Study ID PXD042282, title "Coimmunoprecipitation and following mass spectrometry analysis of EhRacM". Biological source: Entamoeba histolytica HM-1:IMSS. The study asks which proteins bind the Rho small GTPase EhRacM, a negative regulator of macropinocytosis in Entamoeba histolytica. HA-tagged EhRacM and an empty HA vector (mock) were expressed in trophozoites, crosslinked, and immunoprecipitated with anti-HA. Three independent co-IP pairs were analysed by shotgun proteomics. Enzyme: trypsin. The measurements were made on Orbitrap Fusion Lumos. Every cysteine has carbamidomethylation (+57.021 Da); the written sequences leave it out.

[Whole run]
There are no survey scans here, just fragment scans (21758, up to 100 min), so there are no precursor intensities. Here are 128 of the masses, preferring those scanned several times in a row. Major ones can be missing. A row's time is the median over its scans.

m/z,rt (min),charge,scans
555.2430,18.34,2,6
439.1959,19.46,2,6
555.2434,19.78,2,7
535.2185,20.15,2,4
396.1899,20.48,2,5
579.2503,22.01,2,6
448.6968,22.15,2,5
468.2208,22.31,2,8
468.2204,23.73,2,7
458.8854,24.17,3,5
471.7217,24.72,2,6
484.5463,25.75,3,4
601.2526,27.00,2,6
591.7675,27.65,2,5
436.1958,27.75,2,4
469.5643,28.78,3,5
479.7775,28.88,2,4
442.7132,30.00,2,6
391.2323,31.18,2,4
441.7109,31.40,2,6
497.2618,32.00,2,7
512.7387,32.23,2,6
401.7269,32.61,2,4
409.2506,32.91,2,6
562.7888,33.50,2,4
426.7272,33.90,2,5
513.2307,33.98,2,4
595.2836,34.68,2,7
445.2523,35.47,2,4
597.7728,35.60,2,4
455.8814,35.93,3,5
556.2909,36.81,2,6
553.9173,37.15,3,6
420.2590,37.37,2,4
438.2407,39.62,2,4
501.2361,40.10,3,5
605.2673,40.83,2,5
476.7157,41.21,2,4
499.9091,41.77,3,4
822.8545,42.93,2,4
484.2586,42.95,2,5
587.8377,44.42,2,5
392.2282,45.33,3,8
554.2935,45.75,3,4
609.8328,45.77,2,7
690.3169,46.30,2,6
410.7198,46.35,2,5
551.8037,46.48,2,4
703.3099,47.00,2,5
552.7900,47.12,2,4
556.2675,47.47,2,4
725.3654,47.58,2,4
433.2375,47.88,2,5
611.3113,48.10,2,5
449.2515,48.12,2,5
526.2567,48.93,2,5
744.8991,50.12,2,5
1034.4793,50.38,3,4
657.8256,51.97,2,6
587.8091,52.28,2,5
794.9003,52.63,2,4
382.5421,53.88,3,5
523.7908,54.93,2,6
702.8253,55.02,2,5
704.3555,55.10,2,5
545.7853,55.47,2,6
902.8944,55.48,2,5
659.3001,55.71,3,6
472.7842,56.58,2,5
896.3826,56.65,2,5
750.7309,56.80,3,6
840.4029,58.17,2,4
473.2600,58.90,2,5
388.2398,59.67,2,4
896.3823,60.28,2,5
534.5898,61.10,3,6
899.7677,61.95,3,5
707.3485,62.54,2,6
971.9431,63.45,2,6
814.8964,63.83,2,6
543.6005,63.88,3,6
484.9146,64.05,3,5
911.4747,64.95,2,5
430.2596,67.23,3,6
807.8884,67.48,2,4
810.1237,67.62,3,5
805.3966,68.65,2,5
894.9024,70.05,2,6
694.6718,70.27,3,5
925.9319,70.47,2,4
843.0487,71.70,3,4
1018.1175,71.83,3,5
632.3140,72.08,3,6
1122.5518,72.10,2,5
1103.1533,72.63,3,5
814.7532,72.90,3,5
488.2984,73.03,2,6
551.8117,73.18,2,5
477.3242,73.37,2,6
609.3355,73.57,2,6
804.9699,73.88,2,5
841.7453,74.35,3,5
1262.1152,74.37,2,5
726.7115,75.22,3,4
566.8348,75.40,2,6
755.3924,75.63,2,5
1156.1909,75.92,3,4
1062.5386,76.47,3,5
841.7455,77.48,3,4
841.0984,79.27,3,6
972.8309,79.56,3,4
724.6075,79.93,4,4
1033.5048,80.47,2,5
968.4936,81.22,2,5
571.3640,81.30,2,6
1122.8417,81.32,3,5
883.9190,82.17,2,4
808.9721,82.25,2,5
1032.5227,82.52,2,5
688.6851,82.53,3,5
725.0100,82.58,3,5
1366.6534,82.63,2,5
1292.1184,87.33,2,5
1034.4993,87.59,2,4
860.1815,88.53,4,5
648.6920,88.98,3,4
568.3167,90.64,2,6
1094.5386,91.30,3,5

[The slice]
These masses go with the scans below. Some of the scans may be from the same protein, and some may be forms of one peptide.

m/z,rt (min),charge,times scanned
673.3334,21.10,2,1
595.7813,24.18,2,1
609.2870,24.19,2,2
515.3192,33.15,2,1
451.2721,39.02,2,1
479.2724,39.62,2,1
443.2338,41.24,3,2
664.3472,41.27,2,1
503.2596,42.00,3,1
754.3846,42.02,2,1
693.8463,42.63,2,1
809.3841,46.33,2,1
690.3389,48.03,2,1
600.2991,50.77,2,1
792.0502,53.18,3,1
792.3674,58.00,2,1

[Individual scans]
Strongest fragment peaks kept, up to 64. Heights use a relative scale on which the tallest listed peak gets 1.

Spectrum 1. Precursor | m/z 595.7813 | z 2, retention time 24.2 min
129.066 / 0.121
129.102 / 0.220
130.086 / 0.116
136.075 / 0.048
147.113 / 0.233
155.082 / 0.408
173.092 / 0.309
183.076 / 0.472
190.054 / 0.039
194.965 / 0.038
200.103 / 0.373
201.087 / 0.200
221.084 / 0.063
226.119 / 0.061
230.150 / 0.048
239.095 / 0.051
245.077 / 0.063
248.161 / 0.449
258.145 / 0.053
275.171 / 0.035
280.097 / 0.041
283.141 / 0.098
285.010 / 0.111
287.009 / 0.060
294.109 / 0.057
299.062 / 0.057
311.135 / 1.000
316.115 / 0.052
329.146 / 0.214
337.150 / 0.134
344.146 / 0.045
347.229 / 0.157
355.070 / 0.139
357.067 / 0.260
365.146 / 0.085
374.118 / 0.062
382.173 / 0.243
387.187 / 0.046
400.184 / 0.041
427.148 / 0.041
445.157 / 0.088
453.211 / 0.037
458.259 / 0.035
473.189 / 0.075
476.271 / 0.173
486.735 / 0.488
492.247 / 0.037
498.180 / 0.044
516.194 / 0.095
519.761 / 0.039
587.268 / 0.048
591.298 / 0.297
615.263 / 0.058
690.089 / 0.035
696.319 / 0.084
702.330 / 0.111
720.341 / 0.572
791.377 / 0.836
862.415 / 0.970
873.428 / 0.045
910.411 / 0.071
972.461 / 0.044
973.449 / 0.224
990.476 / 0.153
Best match: EAQAAEDEVTK, probability 99%
Protein: Calcium-regulated actin-bundling protein C-terminal domain-containing protein (EHI_004550, C4LYR5)
Peak assignments:
* 129.10 = y1-H2O
* 130.09 = y1-NH3
* 147.11 = y1
* 173.09 = a2
* 183.08 = b2-H2O
* 200.10 = internal-AQ
* 201.09 = b2
* 230.15 = y2-H2O
* 245.08 = internal-ED
* 248.16 = y2
* 311.14 = b3-H2O
* 316.12 = internal-AED
* 329.15 = b3
* 344.15 = internal-DEV
* 347.23 = y3
* 374.12 = internal-EDE
* 382.17 = b4-H2O
* 387.19 = y7-H2O^2+
* 400.18 = b4
* 445.16 = internal-AEDE
* 453.21 = b5-H2O
* 458.26 = y4-H2O
* 473.19 = internal-EDEV
* 476.27 = y4
* 486.74 = y9-H2O^2+
* 587.27 = precursor-NH3^2+
* 591.30 = y5
* 702.33 = y6-H2O
* 720.34 = y6
* 791.38 = y7
* 862.42 = y8
* 972.46 = y9-H2O
* 973.45 = y9-NH3
* 990.48 = y9

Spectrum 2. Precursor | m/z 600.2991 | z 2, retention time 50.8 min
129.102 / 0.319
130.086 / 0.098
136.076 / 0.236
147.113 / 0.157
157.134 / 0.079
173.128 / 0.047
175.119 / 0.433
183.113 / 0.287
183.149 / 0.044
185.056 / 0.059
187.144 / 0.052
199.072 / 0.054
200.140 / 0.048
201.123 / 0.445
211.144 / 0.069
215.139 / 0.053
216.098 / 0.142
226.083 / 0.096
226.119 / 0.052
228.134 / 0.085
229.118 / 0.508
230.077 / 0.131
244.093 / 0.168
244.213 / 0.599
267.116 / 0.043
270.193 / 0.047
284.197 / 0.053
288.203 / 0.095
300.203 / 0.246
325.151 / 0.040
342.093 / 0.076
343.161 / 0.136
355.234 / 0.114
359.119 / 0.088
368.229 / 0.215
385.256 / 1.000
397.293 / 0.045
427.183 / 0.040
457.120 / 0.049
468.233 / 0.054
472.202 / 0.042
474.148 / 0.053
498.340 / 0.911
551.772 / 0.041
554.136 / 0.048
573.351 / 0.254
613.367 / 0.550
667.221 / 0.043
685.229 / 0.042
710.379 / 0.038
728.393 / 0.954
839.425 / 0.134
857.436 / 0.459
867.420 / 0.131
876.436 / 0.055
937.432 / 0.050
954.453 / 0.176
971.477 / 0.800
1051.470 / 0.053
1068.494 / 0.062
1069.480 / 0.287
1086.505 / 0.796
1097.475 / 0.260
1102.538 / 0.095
Best match: LDNEDDLPLR, probability 99%
Protein: Calcium-regulated actin-bundling protein C-terminal domain-containing protein (EHI_004550, C4LYR5)
Peak assignments:
* 175.12 = y1
* 183.15 = internal-LP-CO
* 201.12 = a2
* 211.14 = internal-LP
* 216.10 = internal-NE-CO
* 226.08 = internal-NE-H2O
* 229.12 = b2
* 230.08 = internal-DN
* 244.09 = internal-NE
* 270.19 = y2-H2O
* 288.20 = y2
* 325.15 = b3-H2O
* 343.16 = b3
* 359.12 = internal-DNE
* 368.23 = y3-NH3
* 385.26 = y3
* 472.20 = b4
* 474.15 = internal-DNED
* 498.34 = y4
* 613.37 = y5
* 685.23 = b6-NH3
* 710.38 = y6-H2O
* 728.39 = y6
* 839.43 = y7-H2O
* 857.44 = y7
* 954.45 = y8-NH3
* 971.48 = y8
* 1068.49 = y9-H2O
* 1069.48 = y9-NH3
* 1086.51 = y9

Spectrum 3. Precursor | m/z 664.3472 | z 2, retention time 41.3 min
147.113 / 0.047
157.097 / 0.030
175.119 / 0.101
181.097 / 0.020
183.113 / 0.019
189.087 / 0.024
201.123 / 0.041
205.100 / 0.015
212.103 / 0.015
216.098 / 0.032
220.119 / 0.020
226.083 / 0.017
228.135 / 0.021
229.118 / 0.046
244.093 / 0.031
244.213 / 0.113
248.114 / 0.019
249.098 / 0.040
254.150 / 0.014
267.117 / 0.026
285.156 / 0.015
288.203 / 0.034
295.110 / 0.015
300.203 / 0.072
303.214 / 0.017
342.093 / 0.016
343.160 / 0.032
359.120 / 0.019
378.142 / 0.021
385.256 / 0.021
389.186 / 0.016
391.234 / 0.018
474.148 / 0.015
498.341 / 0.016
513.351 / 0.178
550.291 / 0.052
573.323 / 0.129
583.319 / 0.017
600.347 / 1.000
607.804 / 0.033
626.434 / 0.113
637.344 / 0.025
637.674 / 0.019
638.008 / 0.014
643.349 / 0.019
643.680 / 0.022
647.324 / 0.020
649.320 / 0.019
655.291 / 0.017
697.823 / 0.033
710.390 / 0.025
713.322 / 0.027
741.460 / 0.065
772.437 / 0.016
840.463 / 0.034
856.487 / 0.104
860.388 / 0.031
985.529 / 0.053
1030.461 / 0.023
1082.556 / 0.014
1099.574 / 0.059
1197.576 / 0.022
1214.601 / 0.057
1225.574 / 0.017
Against scan 2, the neutral mass is about 128.10 Da heavier. Recurring here: that scan's b2 and b3. Shifted by that mass: scan 2's y1 to 303.21 (y2 here), y3 to 513.35 (y4 here), y4 to 626.43 (y5 here), y5 to 741.46 (y6 here), y6 to 856.49 (y7 here).
Best match: LDNEDDLPLRK, probability 99%
Protein: Calcium-regulated actin-bundling protein C-terminal domain-containing protein (EHI_004550, C4LYR5)
Peak assignments:
* 147.11 = y1
* 201.12 = a2
* 229.12 = b2
* 303.21 = y2
* 343.16 = b3
* 359.12 = internal-DNE
* 474.15 = internal-DNED
* 513.35 = y4
* 550.29 = y9^2+
* 607.80 = y10^2+
* 626.43 = y5
* 741.46 = y6
* 856.49 = y7
* 985.53 = y8
* 1082.56 = y9-NH3
* 1099.57 = y9
* 1197.58 = y10-NH3
* 1214.60 = y10

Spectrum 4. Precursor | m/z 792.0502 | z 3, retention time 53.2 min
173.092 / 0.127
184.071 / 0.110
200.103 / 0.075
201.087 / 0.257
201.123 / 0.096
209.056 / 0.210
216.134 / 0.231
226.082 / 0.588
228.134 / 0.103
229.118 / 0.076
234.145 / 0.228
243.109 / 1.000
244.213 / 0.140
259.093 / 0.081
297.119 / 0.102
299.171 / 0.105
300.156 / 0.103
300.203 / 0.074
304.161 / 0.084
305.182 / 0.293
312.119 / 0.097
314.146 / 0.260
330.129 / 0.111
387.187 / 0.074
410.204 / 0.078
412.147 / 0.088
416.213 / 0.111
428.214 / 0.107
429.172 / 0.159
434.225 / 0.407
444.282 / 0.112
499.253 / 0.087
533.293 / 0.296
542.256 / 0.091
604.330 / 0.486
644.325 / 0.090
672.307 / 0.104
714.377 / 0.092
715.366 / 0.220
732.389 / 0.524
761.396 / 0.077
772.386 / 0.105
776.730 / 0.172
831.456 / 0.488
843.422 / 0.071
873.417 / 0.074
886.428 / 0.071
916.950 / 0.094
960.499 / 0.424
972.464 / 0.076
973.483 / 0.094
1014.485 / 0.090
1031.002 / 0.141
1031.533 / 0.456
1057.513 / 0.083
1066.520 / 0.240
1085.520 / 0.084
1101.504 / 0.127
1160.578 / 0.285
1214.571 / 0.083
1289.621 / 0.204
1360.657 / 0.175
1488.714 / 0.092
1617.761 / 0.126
Best match: NQADLSKEQAEEAEVQAVEASK, probability 99%
Protein: Calcium-regulated actin-bundling protein C-terminal domain-containing protein (EHI_004550, C4LYR5)
Peak assignments:
* 173.09 = internal-AE-CO
* 200.10 = internal-QA
* 201.09 = internal-AE
* 201.12 = internal-LS
* 216.13 = y2-H2O
* 226.08 = b2-NH3
* 228.13 = internal-VQ
* 229.12 = internal-DL
* 234.15 = y2
* 243.11 = b2
* 259.09 = internal-EE
* 297.12 = b3-NH3
* 299.17 = internal-VQA
* 300.16 = internal-ADL
* 305.18 = y3
* 312.12 = internal-AEE-H2O
* 314.15 = b3
* 330.13 = internal-AEE
* 387.19 = internal-ADLS
* 412.15 = b4-NH3
* 416.21 = y4-H2O
* 428.21 = internal-QADL
* 429.17 = b4
* 434.23 = y4
* 533.29 = y5
* 542.26 = b5
* 604.33 = y6
* 672.31 = b12^2+
* 714.38 = y7-H2O
* 715.37 = y7-NH3
* 732.39 = y7
* 831.46 = y8
* 886.43 = b8
* 916.95 = y17^2+
* 960.50 = y9
* 973.48 = y18^2+
* 1014.49 = b9
* 1031.00 = y19^2+
* 1031.53 = y10
* 1057.51 = y20-H2O^2+
* 1066.52 = y20^2+
* 1085.52 = b10
* 1160.58 = y11
* 1214.57 = b11
* 1289.62 = y12
* 1360.66 = y13
* 1488.71 = y14
* 1617.76 = y15

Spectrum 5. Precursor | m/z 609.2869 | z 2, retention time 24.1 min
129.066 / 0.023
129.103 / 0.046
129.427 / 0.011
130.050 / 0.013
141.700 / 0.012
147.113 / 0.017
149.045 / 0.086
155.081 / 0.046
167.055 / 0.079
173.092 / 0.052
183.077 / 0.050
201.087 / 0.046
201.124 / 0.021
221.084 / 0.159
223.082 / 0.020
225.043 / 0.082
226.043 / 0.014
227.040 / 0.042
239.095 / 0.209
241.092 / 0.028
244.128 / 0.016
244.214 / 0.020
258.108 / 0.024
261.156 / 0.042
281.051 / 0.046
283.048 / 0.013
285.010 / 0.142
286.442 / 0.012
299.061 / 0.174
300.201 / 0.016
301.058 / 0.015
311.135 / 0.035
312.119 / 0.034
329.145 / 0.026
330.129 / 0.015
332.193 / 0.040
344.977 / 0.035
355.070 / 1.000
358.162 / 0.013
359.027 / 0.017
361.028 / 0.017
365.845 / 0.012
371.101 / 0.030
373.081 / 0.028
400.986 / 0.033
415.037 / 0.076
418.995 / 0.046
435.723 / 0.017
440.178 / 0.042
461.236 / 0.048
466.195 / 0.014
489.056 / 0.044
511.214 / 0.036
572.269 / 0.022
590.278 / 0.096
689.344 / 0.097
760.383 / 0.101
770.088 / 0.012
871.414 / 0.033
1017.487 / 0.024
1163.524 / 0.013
Best match: EAEQAVEEANK, probability 99%
Protein: Calcium-regulated actin-bundling protein C-terminal domain-containing protein (EHI_004550, C4LYR5)
Peak assignments:
* 129.10 = y1-H2O
* 147.11 = y1
* 173.09 = a2
* 183.08 = b2-H2O
* 201.09 = b2
* 244.13 = y2-NH3
* 261.16 = y2
* 311.14 = internal-AEQ-H2O
* 312.12 = b3-H2O
* 329.15 = internal-AEQ
* 330.13 = b3
* 332.19 = y3
* 358.16 = internal-VEE
* 435.72 = y8-H2O^2+
* 440.18 = b4-H2O
* 461.24 = y4
* 511.21 = b5-H2O
* 572.27 = y5-H2O
* 590.28 = y5
* 689.34 = y6
* 760.38 = y7
* 871.41 = y8-NH3
* 1017.49 = y9

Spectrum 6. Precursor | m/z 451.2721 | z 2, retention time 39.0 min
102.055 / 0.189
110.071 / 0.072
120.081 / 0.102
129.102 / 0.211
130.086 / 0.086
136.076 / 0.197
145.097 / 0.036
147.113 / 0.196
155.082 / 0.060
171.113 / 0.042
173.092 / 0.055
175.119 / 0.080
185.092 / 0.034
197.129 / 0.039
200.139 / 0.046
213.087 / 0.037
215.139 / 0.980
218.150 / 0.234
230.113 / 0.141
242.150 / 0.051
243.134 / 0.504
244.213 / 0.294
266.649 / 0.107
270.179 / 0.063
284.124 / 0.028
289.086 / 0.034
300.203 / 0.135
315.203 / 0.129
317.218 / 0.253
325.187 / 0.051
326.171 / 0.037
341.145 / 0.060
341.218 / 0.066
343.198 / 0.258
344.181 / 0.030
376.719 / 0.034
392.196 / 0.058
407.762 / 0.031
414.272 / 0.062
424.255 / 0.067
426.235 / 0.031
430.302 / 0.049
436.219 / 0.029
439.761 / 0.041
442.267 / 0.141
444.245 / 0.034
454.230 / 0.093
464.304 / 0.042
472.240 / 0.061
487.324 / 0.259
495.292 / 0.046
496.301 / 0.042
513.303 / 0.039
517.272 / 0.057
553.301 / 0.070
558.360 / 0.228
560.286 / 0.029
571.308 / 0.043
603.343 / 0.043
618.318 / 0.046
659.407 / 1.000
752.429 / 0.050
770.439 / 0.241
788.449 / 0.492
Best match: IETAGLVAK, probability 99%
Protein: Calcium-regulated actin-bundling protein C-terminal domain-containing protein (EHI_004550, C4LYR5)
Peak assignments:
* 102.06 = immonium E
* 129.10 = y1-H2O
* 130.09 = y1-NH3
* 145.10 = internal-TA-CO
* 147.11 = y1
* 155.08 = internal-TA-H2O
* 171.11 = internal-GL
* 173.09 = internal-TA
* 200.14 = y2-H2O
* 215.14 = a2
* 218.15 = y2
* 230.11 = internal-TAG
* 242.15 = internal-AGL
* 243.13 = b2
* 270.18 = internal-GLV
* 317.22 = y3
* 326.17 = b3-H2O
* 341.22 = internal-AGLV
* 343.20 = internal-TAGL
* 344.18 = b3
* 430.30 = y4
* 442.27 = precursor-H2O^2+
* 444.25 = a5
* 454.23 = b5-H2O
* 472.24 = b5
* 487.32 = y5
* 558.36 = y6
* 659.41 = y7
* 770.44 = y8-H2O
* 788.45 = y8

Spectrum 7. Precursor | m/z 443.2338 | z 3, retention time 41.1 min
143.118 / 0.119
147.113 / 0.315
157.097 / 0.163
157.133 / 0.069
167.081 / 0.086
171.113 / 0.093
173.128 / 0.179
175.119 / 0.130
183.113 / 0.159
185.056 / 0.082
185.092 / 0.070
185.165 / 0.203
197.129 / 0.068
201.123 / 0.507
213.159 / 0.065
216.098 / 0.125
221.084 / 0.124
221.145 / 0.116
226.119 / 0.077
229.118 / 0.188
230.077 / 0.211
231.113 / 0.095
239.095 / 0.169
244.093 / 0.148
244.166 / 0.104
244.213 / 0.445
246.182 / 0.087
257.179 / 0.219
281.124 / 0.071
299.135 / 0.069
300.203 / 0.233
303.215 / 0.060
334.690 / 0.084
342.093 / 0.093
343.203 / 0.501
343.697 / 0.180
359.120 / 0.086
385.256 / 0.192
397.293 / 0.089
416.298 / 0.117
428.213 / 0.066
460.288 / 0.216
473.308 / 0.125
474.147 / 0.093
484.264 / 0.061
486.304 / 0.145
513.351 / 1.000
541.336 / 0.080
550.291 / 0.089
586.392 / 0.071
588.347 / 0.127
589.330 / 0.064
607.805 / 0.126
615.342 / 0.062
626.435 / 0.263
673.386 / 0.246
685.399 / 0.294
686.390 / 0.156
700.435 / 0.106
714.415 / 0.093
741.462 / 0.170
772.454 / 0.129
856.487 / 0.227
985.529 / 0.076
The same neutral mass as scan 3, in a different charge state and at about the same time. Shared peaks include that scan's y2, y4, y5, y6, y7, y8, y9^2+ and y10^2+.
Best match: LDNEDDLPLRK, probability 99%
Protein: Calcium-regulated actin-bundling protein C-terminal domain-containing protein (EHI_004550, C4LYR5)
Peak assignments:
* 147.11 = y1
* 201.12 = a2
* 229.12 = b2
* 257.18 = y4^2+
* 303.22 = y2
* 359.12 = internal-DNE
* 416.30 = y3
* 474.15 = internal-DNED
* 484.26 = y8-H2O^2+
* 513.35 = y4
* 550.29 = y9^2+
* 607.81 = y10^2+
* 626.44 = y5
* 741.46 = y6
* 856.49 = y7
* 985.53 = y8

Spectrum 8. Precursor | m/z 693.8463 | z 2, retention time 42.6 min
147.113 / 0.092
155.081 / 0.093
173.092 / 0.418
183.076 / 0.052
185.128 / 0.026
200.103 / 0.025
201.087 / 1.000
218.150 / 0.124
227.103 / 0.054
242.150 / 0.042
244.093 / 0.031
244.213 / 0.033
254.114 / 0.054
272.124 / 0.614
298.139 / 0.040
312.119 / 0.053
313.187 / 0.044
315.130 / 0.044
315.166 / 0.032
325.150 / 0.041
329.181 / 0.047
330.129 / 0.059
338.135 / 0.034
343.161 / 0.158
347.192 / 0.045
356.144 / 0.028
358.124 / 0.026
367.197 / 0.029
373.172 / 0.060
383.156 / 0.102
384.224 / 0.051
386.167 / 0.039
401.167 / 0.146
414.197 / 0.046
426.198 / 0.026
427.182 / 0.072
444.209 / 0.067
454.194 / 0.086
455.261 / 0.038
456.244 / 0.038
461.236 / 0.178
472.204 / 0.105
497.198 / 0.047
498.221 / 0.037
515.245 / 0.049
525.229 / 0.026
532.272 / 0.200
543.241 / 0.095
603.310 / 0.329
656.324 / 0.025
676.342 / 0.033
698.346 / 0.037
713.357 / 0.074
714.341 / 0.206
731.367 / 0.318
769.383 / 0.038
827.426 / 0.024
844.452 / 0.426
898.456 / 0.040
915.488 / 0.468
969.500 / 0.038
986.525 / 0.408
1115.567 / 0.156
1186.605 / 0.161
Best match: AEAEAALQAANEAK, probability 99%
Protein: Calcium-regulated actin-bundling protein C-terminal domain-containing protein (EHI_004550, C4LYR5)
Peak assignments:
* 147.11 = y1
* 173.09 = a2
* 183.08 = b2-H2O
* 185.13 = internal-AL
* 200.10 = internal-QA
* 201.09 = b2
* 218.15 = y2
* 242.15 = internal-LQ
* 244.09 = internal-NE
* 254.11 = b3-H2O
* 272.12 = b3
* 312.12 = internal-EAE-H2O
* 313.19 = internal-ALQ
* 315.13 = internal-ANE
* 329.18 = y3-H2O
* 330.13 = internal-EAE
* 343.16 = internal-AEAA
* 347.19 = y3
* 373.17 = a4
* 383.16 = b4-H2O
* 384.22 = internal-AALQ
* 386.17 = internal-AANE
* 401.17 = b4
* 444.21 = y4-NH3
* 454.19 = b5-H2O
* 461.24 = y4
* 472.20 = b5
* 515.25 = y5-NH3
* 525.23 = b6-H2O
* 532.27 = y5
* 543.24 = b6
* 603.31 = y6
* 656.32 = b7
* 713.36 = y7-H2O
* 714.34 = y7-NH3
* 731.37 = y7
* 827.43 = y8-NH3
* 844.45 = y8
* 898.46 = y9-NH3
* 915.49 = y9
* 969.50 = y10-NH3
* 986.53 = y10
* 1115.57 = y11
* 1186.61 = y12

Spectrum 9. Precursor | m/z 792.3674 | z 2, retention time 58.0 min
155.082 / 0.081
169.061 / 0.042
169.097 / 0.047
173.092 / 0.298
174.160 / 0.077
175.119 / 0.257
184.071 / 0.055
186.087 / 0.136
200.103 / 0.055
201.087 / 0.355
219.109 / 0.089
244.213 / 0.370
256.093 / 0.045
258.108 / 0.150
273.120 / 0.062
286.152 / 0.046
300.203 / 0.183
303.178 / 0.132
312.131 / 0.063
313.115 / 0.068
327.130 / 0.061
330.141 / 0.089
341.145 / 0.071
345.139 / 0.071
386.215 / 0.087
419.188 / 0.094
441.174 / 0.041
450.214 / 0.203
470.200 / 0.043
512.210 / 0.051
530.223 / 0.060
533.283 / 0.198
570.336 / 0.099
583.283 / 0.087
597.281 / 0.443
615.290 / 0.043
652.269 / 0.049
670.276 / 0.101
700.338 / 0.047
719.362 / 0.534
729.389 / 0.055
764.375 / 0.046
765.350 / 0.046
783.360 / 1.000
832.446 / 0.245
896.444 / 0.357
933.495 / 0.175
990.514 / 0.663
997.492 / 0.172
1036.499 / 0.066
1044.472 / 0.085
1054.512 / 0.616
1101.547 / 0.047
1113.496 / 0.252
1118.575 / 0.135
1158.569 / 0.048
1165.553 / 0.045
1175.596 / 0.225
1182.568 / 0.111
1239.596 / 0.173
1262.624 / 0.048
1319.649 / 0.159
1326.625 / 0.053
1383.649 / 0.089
Best match: AEGSGQGTIWFM(+15.99)QR, probability 99%
Protein: Calcium-regulated actin-bundling protein C-terminal domain-containing protein (EHI_004550, C4LYR5)
Peak assignments:
* 173.09 = a2
* 175.12 = y1
* 186.09 = internal-GQ
* 201.09 = b2
* 258.11 = b3
* 273.12 = internal-SGQ
* 286.15 = y2-NH3
* 303.18 = y2
* 327.13 = b4-H2O
* 330.14 = internal-GSGQ
* 345.14 = b4
* 386.22 = y3-CH4SO
* 450.21 = y3
* 512.21 = b6-H2O
* 530.22 = b6
* 533.28 = y4-CH4SO
* 597.28 = y4
* 670.28 = b8-H2O
* 719.36 = y5-CH4SO
* 783.36 = y5
* 832.45 = y6-CH4SO
* 896.44 = y6
* 933.50 = y7-CH4SO
* 990.51 = y8-CH4SO
* 997.49 = y7
* 1036.50 = y8-H2O
* 1054.51 = y8
* 1118.58 = y9-CH4SO
* 1165.55 = y9-NH3
* 1175.60 = y10-CH4SO
* 1182.57 = y9
* 1239.60 = y10
* 1262.62 = y11-CH4SO
* 1319.65 = y12-CH4SO
* 1326.63 = y11
* 1383.65 = y12

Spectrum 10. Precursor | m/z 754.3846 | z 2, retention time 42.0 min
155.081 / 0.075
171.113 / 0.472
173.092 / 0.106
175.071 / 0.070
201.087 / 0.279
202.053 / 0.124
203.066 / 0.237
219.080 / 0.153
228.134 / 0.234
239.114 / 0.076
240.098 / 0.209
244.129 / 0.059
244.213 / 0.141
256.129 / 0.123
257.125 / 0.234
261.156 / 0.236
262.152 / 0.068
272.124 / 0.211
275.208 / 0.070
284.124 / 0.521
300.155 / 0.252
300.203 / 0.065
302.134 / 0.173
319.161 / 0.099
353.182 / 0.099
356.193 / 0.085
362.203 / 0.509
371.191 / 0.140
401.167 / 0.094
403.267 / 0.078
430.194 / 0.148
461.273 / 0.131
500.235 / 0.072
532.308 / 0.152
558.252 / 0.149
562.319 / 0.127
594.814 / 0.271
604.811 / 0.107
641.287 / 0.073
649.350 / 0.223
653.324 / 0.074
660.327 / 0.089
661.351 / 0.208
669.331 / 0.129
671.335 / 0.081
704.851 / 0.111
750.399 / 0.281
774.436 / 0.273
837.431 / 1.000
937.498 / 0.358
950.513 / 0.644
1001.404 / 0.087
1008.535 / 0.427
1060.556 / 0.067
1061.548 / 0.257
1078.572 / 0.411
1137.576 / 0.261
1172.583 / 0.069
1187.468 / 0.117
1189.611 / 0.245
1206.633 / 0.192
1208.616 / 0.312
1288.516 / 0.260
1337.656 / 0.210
Best match: VAEAEAYLEEQKK, probability 99%
Protein: Calcium-regulated actin-bundling protein C-terminal domain-containing protein (EHI_004550, C4LYR5)
Peak assignments:
* 171.11 = b2
* 272.12 = internal-AEA
* 275.21 = y2
* 300.16 = b3
* 353.18 = b4-H2O
* 371.19 = b4
* 401.17 = internal-AEAE
* 403.27 = y3
* 500.24 = b5
* 532.31 = y4
* 604.81 = y10^2+
* 660.33 = y11-H2O^2+
* 661.35 = y5
* 669.33 = y11^2+
* 704.85 = y12^2+
* 774.44 = y6
* 937.50 = y7
* 1008.54 = y8
* 1137.58 = y9
* 1208.62 = y10
* 1337.66 = y11
Another precursor seems to contribute: DSVQQLSTSTVTNK (2+), giving b2 203.07, y2 261.16, b3 302.13, y3 362.20, b4 430.19, y4 461.27, b5 558.25, y5 562.32, y6 649.35, b6 671.34, y7 750.40, y8 837.43, y9 950.51, y10 1078.57, y11 1206.63

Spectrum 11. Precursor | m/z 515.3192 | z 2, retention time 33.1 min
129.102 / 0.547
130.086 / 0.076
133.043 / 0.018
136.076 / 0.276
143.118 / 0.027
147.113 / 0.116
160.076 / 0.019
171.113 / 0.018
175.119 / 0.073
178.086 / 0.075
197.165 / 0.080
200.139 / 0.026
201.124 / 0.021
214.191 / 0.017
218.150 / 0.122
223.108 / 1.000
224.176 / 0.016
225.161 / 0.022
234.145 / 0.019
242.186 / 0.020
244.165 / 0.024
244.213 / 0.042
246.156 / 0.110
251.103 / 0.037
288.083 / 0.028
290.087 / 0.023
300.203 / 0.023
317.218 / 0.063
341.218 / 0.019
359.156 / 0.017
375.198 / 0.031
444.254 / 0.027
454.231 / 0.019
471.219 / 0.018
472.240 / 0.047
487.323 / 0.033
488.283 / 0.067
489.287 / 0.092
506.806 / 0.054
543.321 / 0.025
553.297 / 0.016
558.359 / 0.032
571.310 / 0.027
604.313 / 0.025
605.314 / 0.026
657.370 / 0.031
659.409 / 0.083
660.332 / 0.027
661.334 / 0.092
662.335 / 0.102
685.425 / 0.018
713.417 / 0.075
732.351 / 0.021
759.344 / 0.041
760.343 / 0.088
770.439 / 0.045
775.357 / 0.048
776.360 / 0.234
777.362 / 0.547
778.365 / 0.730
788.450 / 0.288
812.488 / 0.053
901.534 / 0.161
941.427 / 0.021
Against scan 6, this peptide measures about 128.09 Da heavier. Shared peaks include that scan's y1, y2, y3, y5, y6, y7 and y8.
Best match: KIETAGLVAK, probability 99%
Protein: Calcium-regulated actin-bundling protein C-terminal domain-containing protein (EHI_004550, C4LYR5)
Peak assignments:
* 129.10 = y1-H2O
* 130.09 = y1-NH3
* 147.11 = y1
* 200.14 = y2-H2O
* 201.12 = y2-NH3
* 214.19 = a2
* 218.15 = y2
* 224.18 = b2-H2O
* 225.16 = b2-NH3
* 242.19 = b2
* 244.17 = y5^2+
* 317.22 = y3
* 341.22 = internal-AGLV
* 359.16 = internal-ETAG
* 487.32 = y5
* 506.81 = precursor-NH3^2+
* 558.36 = y6
* 659.41 = y7
* 685.43 = a7
* 713.42 = b7
* 770.44 = y8-H2O
* 788.45 = y8
* 812.49 = b8
* 901.53 = y9

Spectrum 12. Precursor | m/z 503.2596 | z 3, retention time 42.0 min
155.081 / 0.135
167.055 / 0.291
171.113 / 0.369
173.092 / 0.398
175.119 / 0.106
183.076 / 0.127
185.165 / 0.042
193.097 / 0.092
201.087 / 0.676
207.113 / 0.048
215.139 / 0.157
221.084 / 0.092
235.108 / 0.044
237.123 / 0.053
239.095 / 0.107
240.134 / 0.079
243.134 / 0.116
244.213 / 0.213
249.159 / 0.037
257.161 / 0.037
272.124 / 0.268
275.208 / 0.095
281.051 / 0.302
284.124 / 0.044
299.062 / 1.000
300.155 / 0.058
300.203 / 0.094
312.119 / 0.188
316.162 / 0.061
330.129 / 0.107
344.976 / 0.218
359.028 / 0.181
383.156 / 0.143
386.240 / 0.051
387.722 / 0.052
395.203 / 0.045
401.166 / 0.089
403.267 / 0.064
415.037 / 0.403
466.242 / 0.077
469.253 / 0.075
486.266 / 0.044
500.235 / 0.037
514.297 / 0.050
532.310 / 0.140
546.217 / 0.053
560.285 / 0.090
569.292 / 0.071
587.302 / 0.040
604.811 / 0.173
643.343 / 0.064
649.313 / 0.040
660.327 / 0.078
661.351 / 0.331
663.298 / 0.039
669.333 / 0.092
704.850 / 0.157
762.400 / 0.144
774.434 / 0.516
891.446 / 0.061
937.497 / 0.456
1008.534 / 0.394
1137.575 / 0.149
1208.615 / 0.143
Same neutral mass as scan 10, at another charge and at about the same time. Shared peaks include that scan's y6, y7, y8, y9, y10, y10^2+, y11^2+ and y12^2+.
Best match: VAEAEAYLEEQKK, probability 99%
Protein: Calcium-regulated actin-bundling protein C-terminal domain-containing protein (EHI_004550, C4LYR5)
Peak assignments:
* 171.11 = b2
* 272.12 = internal-AEA
* 275.21 = y2
* 300.16 = b3
* 312.12 = internal-EAE-H2O
* 330.13 = internal-EAE
* 386.24 = y3-NH3
* 387.72 = y6^2+
* 401.17 = internal-AEAE
* 403.27 = y3
* 469.25 = y7^2+
* 500.24 = b5
* 514.30 = y4-H2O
* 532.31 = y4
* 560.29 = y9-H2O^2+
* 569.29 = y9^2+
* 604.81 = y10^2+
* 643.34 = y5-H2O
* 660.33 = y11-H2O^2+
* 661.35 = y5
* 669.33 = y11^2+
* 704.85 = y12^2+
* 774.43 = y6
* 937.50 = y7
* 1008.53 = y8
* 1137.58 = y9
* 1208.62 = y10

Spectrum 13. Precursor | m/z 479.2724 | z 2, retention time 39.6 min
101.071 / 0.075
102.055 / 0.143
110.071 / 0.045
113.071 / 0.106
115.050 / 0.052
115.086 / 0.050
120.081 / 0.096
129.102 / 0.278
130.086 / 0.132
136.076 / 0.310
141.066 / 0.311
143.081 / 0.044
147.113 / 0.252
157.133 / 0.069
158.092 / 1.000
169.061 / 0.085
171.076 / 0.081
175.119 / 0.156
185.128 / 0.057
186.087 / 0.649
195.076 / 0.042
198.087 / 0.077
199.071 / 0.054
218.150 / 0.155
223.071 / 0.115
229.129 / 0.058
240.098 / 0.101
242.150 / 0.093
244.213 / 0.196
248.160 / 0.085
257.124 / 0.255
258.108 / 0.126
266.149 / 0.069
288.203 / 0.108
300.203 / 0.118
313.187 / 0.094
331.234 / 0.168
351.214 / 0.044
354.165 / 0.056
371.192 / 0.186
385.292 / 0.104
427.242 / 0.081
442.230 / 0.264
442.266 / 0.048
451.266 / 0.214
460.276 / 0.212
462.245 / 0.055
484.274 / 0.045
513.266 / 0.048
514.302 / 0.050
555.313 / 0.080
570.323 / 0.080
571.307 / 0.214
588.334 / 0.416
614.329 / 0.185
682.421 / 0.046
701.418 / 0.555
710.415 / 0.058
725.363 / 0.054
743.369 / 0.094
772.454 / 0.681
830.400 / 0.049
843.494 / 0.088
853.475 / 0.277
Best match: NAAIQELAK, probability 99%
Protein: Calcium-regulated actin-bundling protein C-terminal domain-containing protein (EHI_004550, C4LYR5)
Peak assignments:
* 101.07 = immonium Q
* 102.06 = immonium E
* 115.09 = internal-AA-CO
* 129.10 = y1-H2O
* 130.09 = y1-NH3
* 143.08 = internal-AA
* 147.11 = y1
* 157.13 = internal-AI-CO
* 158.09 = a2
* 169.06 = b2-NH3
* 185.13 = internal-AI
* 186.09 = b2
* 218.15 = y2
* 229.13 = a3
* 240.10 = b3-NH3
* 242.15 = internal-IQ
* 257.12 = b3
* 258.11 = internal-QE
* 313.19 = internal-AIQ
* 331.23 = y3
* 351.21 = y6^2+
* 371.19 = internal-IQE
* 442.23 = internal-AIQE
* 442.27 = y4-H2O
* 460.28 = y4
* 484.27 = internal-IQEL
* 570.32 = y5-H2O
* 571.31 = y5-NH3
* 588.33 = y5
* 701.42 = y6
* 772.45 = y7
* 843.49 = y8
Another precursor seems to contribute: ESEYYIR (2+), giving y1 175.12, y2 288.20, y3 451.27, y4 614.33, y5 743.37, y6 830.40

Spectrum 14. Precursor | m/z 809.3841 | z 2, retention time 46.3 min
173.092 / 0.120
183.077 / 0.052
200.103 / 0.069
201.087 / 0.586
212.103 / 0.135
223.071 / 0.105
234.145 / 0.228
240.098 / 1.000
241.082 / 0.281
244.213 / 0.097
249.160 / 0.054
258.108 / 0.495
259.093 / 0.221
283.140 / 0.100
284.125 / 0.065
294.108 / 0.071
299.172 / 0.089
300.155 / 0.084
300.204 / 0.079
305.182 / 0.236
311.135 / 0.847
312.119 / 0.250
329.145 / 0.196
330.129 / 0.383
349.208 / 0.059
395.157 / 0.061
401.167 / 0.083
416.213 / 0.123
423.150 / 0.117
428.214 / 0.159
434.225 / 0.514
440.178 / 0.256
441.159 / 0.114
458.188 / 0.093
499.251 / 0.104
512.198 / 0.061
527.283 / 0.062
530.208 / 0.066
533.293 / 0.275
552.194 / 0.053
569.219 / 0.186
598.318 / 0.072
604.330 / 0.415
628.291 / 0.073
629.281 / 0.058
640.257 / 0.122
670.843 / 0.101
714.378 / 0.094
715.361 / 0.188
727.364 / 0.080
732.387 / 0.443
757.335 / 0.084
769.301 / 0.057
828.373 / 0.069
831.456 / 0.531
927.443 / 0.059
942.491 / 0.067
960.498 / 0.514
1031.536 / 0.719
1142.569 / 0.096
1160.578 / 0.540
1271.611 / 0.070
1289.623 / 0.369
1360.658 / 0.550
Compared with scan 4, the neutral mass is about 756.38 Da lighter. The peaks in common include that scan's y6, y7, y8, y9, y10, y11, y12 and y13. Moved by the same mass: scan 4's b9 to 258.11 (b2 here), b10 to 329.15 (b3 here), b11 to 458.19 (b4 here).
Best match: EQAEEAEVQAVEASK, probability 99%
Protein: Calcium-regulated actin-bundling protein C-terminal domain-containing protein (EHI_004550, C4LYR5)
Peak assignments:
* 173.09 = internal-AE-CO
* 183.08 = internal-AE-H2O
* 200.10 = internal-QA
* 201.09 = internal-AE
* 234.15 = y2
* 240.10 = b2-H2O
* 241.08 = b2-NH3
* 258.11 = b2
* 259.09 = internal-EE
* 299.17 = internal-VQA
* 300.16 = internal-AEV
* 305.18 = y3
* 311.14 = b3-H2O
* 312.12 = b3-NH3
* 329.15 = b3
* 330.13 = internal-AEE
* 401.17 = internal-AEEA
* 416.21 = y4-H2O
* 428.21 = internal-AEVQ
* 434.23 = y4
* 440.18 = b4-H2O
* 441.16 = b4-NH3
* 458.19 = b4
* 533.29 = y5
* 569.22 = b5-H2O
* 604.33 = y6
* 640.26 = b6-H2O
* 714.38 = y7-H2O
* 715.36 = y7-NH3
* 732.39 = y7
* 769.30 = b7-H2O
* 831.46 = y8
* 942.49 = y9-H2O
* 960.50 = y9
* 1031.54 = y10
* 1142.57 = y11-H2O
* 1160.58 = y11
* 1271.61 = y12-H2O
* 1289.62 = y12
* 1360.66 = y13

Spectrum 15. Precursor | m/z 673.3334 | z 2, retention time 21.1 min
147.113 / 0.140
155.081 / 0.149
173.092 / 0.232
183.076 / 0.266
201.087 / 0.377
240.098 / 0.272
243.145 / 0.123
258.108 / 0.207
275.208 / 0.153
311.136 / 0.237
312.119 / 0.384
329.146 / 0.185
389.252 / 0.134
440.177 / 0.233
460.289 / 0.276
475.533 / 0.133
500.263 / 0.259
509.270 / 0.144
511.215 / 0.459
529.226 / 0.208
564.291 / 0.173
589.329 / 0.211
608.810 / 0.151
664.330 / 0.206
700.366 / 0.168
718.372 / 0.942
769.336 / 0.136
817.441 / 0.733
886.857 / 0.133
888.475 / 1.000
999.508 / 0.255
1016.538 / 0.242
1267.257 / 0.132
Relative to scan 5, this peptide measures about 128.09 Da heavier. Recurring here: scan 5's b2 and y1. Moved by the same mass: that scan's y2 to 389.25 (y3 here), y3 to 460.29 (y4 here), y4 to 589.33 (y5 here), y5 to 718.37 (y6 here), y6 to 817.44 (y7 here).
Best match: EAEQAVEEANKK, probability 99%
Protein: Calcium-regulated actin-bundling protein C-terminal domain-containing protein (EHI_004550, C4LYR5)
Peak assignments:
* 147.11 = y1
* 173.09 = a2
* 183.08 = b2-H2O
* 201.09 = b2
* 240.10 = internal-EQ-H2O
* 243.15 = internal-NK
* 258.11 = internal-EQ
* 275.21 = y2
* 311.14 = internal-AEQ-H2O
* 312.12 = b3-H2O
* 329.15 = internal-AEQ
* 389.25 = y3
* 440.18 = b4-H2O
* 460.29 = y4
* 500.26 = y9-NH3^2+
* 511.22 = b5-H2O
* 529.23 = b5
* 564.29 = y10-H2O^2+
* 589.33 = y5
* 608.81 = y11^2+
* 664.33 = precursor-H2O^2+
* 700.37 = y6-H2O
* 718.37 = y6
* 817.44 = y7
* 888.48 = y8
* 999.51 = y9-NH3
* 1016.54 = y9

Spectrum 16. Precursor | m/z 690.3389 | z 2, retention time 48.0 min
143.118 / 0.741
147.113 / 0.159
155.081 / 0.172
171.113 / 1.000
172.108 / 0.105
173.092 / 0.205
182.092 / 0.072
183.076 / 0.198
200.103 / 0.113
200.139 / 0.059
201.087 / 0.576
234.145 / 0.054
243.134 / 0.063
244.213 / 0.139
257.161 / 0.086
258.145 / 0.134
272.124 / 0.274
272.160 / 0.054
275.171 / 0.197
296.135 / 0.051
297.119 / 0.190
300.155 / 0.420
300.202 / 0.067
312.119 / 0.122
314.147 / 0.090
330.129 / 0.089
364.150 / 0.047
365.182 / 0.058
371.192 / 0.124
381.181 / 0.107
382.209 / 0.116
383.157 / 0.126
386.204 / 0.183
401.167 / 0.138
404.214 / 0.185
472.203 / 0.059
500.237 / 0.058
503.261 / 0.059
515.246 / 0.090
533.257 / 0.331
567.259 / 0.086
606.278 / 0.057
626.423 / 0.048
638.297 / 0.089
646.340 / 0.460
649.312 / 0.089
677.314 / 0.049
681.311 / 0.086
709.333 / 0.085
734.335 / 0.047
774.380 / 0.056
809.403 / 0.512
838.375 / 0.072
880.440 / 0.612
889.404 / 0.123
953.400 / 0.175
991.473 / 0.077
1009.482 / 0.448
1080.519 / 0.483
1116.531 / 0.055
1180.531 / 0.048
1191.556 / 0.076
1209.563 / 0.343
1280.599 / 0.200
Against scan 10, this peptide measures about 128.09 Da lighter. Recurring here: scan 10's b2, b3, b4 and b5. Shifted by that mass: that scan's y2 to 147.11 (y1 here), y3 to 275.17 (y2 here), y4 to 404.21 (y3 here), y5 to 533.26 (y4 here), y6 to 646.34 (y5 here).
Best match: VAEAEAYLEEQK, probability 99%
Protein: Calcium-regulated actin-bundling protein C-terminal domain-containing protein (EHI_004550, C4LYR5)
Peak assignments:
* 143.12 = a2
* 147.11 = y1
* 171.11 = b2
* 173.09 = internal-AE-CO
* 183.08 = internal-AE-H2O
* 201.09 = internal-AE
* 243.13 = internal-LE
* 257.16 = y2-H2O
* 258.15 = y2-NH3
* 272.12 = internal-AEA
* 272.16 = a3
* 275.17 = y2
* 300.16 = b3
* 312.12 = internal-EAE-H2O
* 330.13 = internal-EAE
* 364.15 = internal-EAY
* 371.19 = b4
* 386.20 = y3-H2O
* 401.17 = internal-AEAE
* 404.21 = y3
* 500.24 = b5
* 515.25 = y4-H2O
* 533.26 = y4
* 646.34 = y5
* 734.34 = b7
* 809.40 = y6
* 880.44 = y7
* 991.47 = y8-H2O
* 1009.48 = y8
* 1080.52 = y9
* 1191.56 = y10-H2O
* 1209.56 = y10
* 1280.60 = y11
Another precursor seems to contribute: QANIDEAAWM(+15.99)SK (2+), giving b2 200.10, y2 234.15, b3 314.15, y3 381.18, y4 567.26, y5 638.30, y6 709.33, y7 838.38, y8 953.40, y10 1180.53

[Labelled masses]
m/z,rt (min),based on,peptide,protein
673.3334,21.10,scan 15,EAEQAVEEANKK,Calcium-regulated actin-bundling protein C-terminal domain-containing protein (C4LYR5)
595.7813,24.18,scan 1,EAQAAEDEVTK,Calcium-regulated actin-bundling protein C-terminal domain-containing protein (C4LYR5)
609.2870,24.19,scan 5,EAEQAVEEANK,Calcium-regulated actin-bundling protein C-terminal domain-containing protein (C4LYR5)
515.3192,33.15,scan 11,KIETAGLVAK,Calcium-regulated actin-bundling protein C-terminal domain-containing protein (C4LYR5)
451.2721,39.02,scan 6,IETAGLVAK,Calcium-regulated actin-bundling protein C-terminal domain-containing protein (C4LYR5)
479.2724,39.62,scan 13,NAAIQELAK,Calcium-regulated actin-bundling protein C-terminal domain-containing protein (C4LYR5)
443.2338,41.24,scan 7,LDNEDDLPLRK,Calcium-regulated actin-bundling protein C-terminal domain-containing protein (C4LYR5)
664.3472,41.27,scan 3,LDNEDDLPLRK,Calcium-regulated actin-bundling protein C-terminal domain-containing protein (C4LYR5)
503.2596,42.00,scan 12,VAEAEAYLEEQKK,Calcium-regulated actin-bundling protein C-terminal domain-containing protein (C4LYR5)
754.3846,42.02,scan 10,VAEAEAYLEEQKK,Calcium-regulated actin-bundling protein C-terminal domain-containing protein (C4LYR5)
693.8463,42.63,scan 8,AEAEAALQAANEAK,Calcium-regulated actin-bundling protein C-terminal domain-containing protein (C4LYR5)
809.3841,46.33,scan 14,EQAEEAEVQAVEASK,Calcium-regulated actin-bundling protein C-terminal domain-containing protein (C4LYR5)
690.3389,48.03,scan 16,VAEAEAYLEEQK,Calcium-regulated actin-bundling protein C-terminal domain-containing protein (C4LYR5)
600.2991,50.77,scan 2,LDNEDDLPLR,Calcium-regulated actin-bundling protein C-terminal domain-containing protein (C4LYR5)
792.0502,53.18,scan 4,NQADLSKEQAEEAEVQAVEASK,Calcium-regulated actin-bundling protein C-terminal domain-containing protein (C4LYR5)
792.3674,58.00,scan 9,AEGSGQGTIWFM(+15.99)QR,Calcium-regulated actin-bundling protein C-terminal domain-containing protein (C4LYR5)

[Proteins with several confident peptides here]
- Scans 1, 2, 3, 4, 5, 6, 7, 8, 9, 10, 11, 12, 13, 14, 15 and 16: 14 peptides of Calcium-regulated actin-bundling protein C-terminal domain-containing protein (EHI_004550, C4LYR5). These scans cover residues 210-220, 242-271, 316-376 and 378-391 of its 410 residues.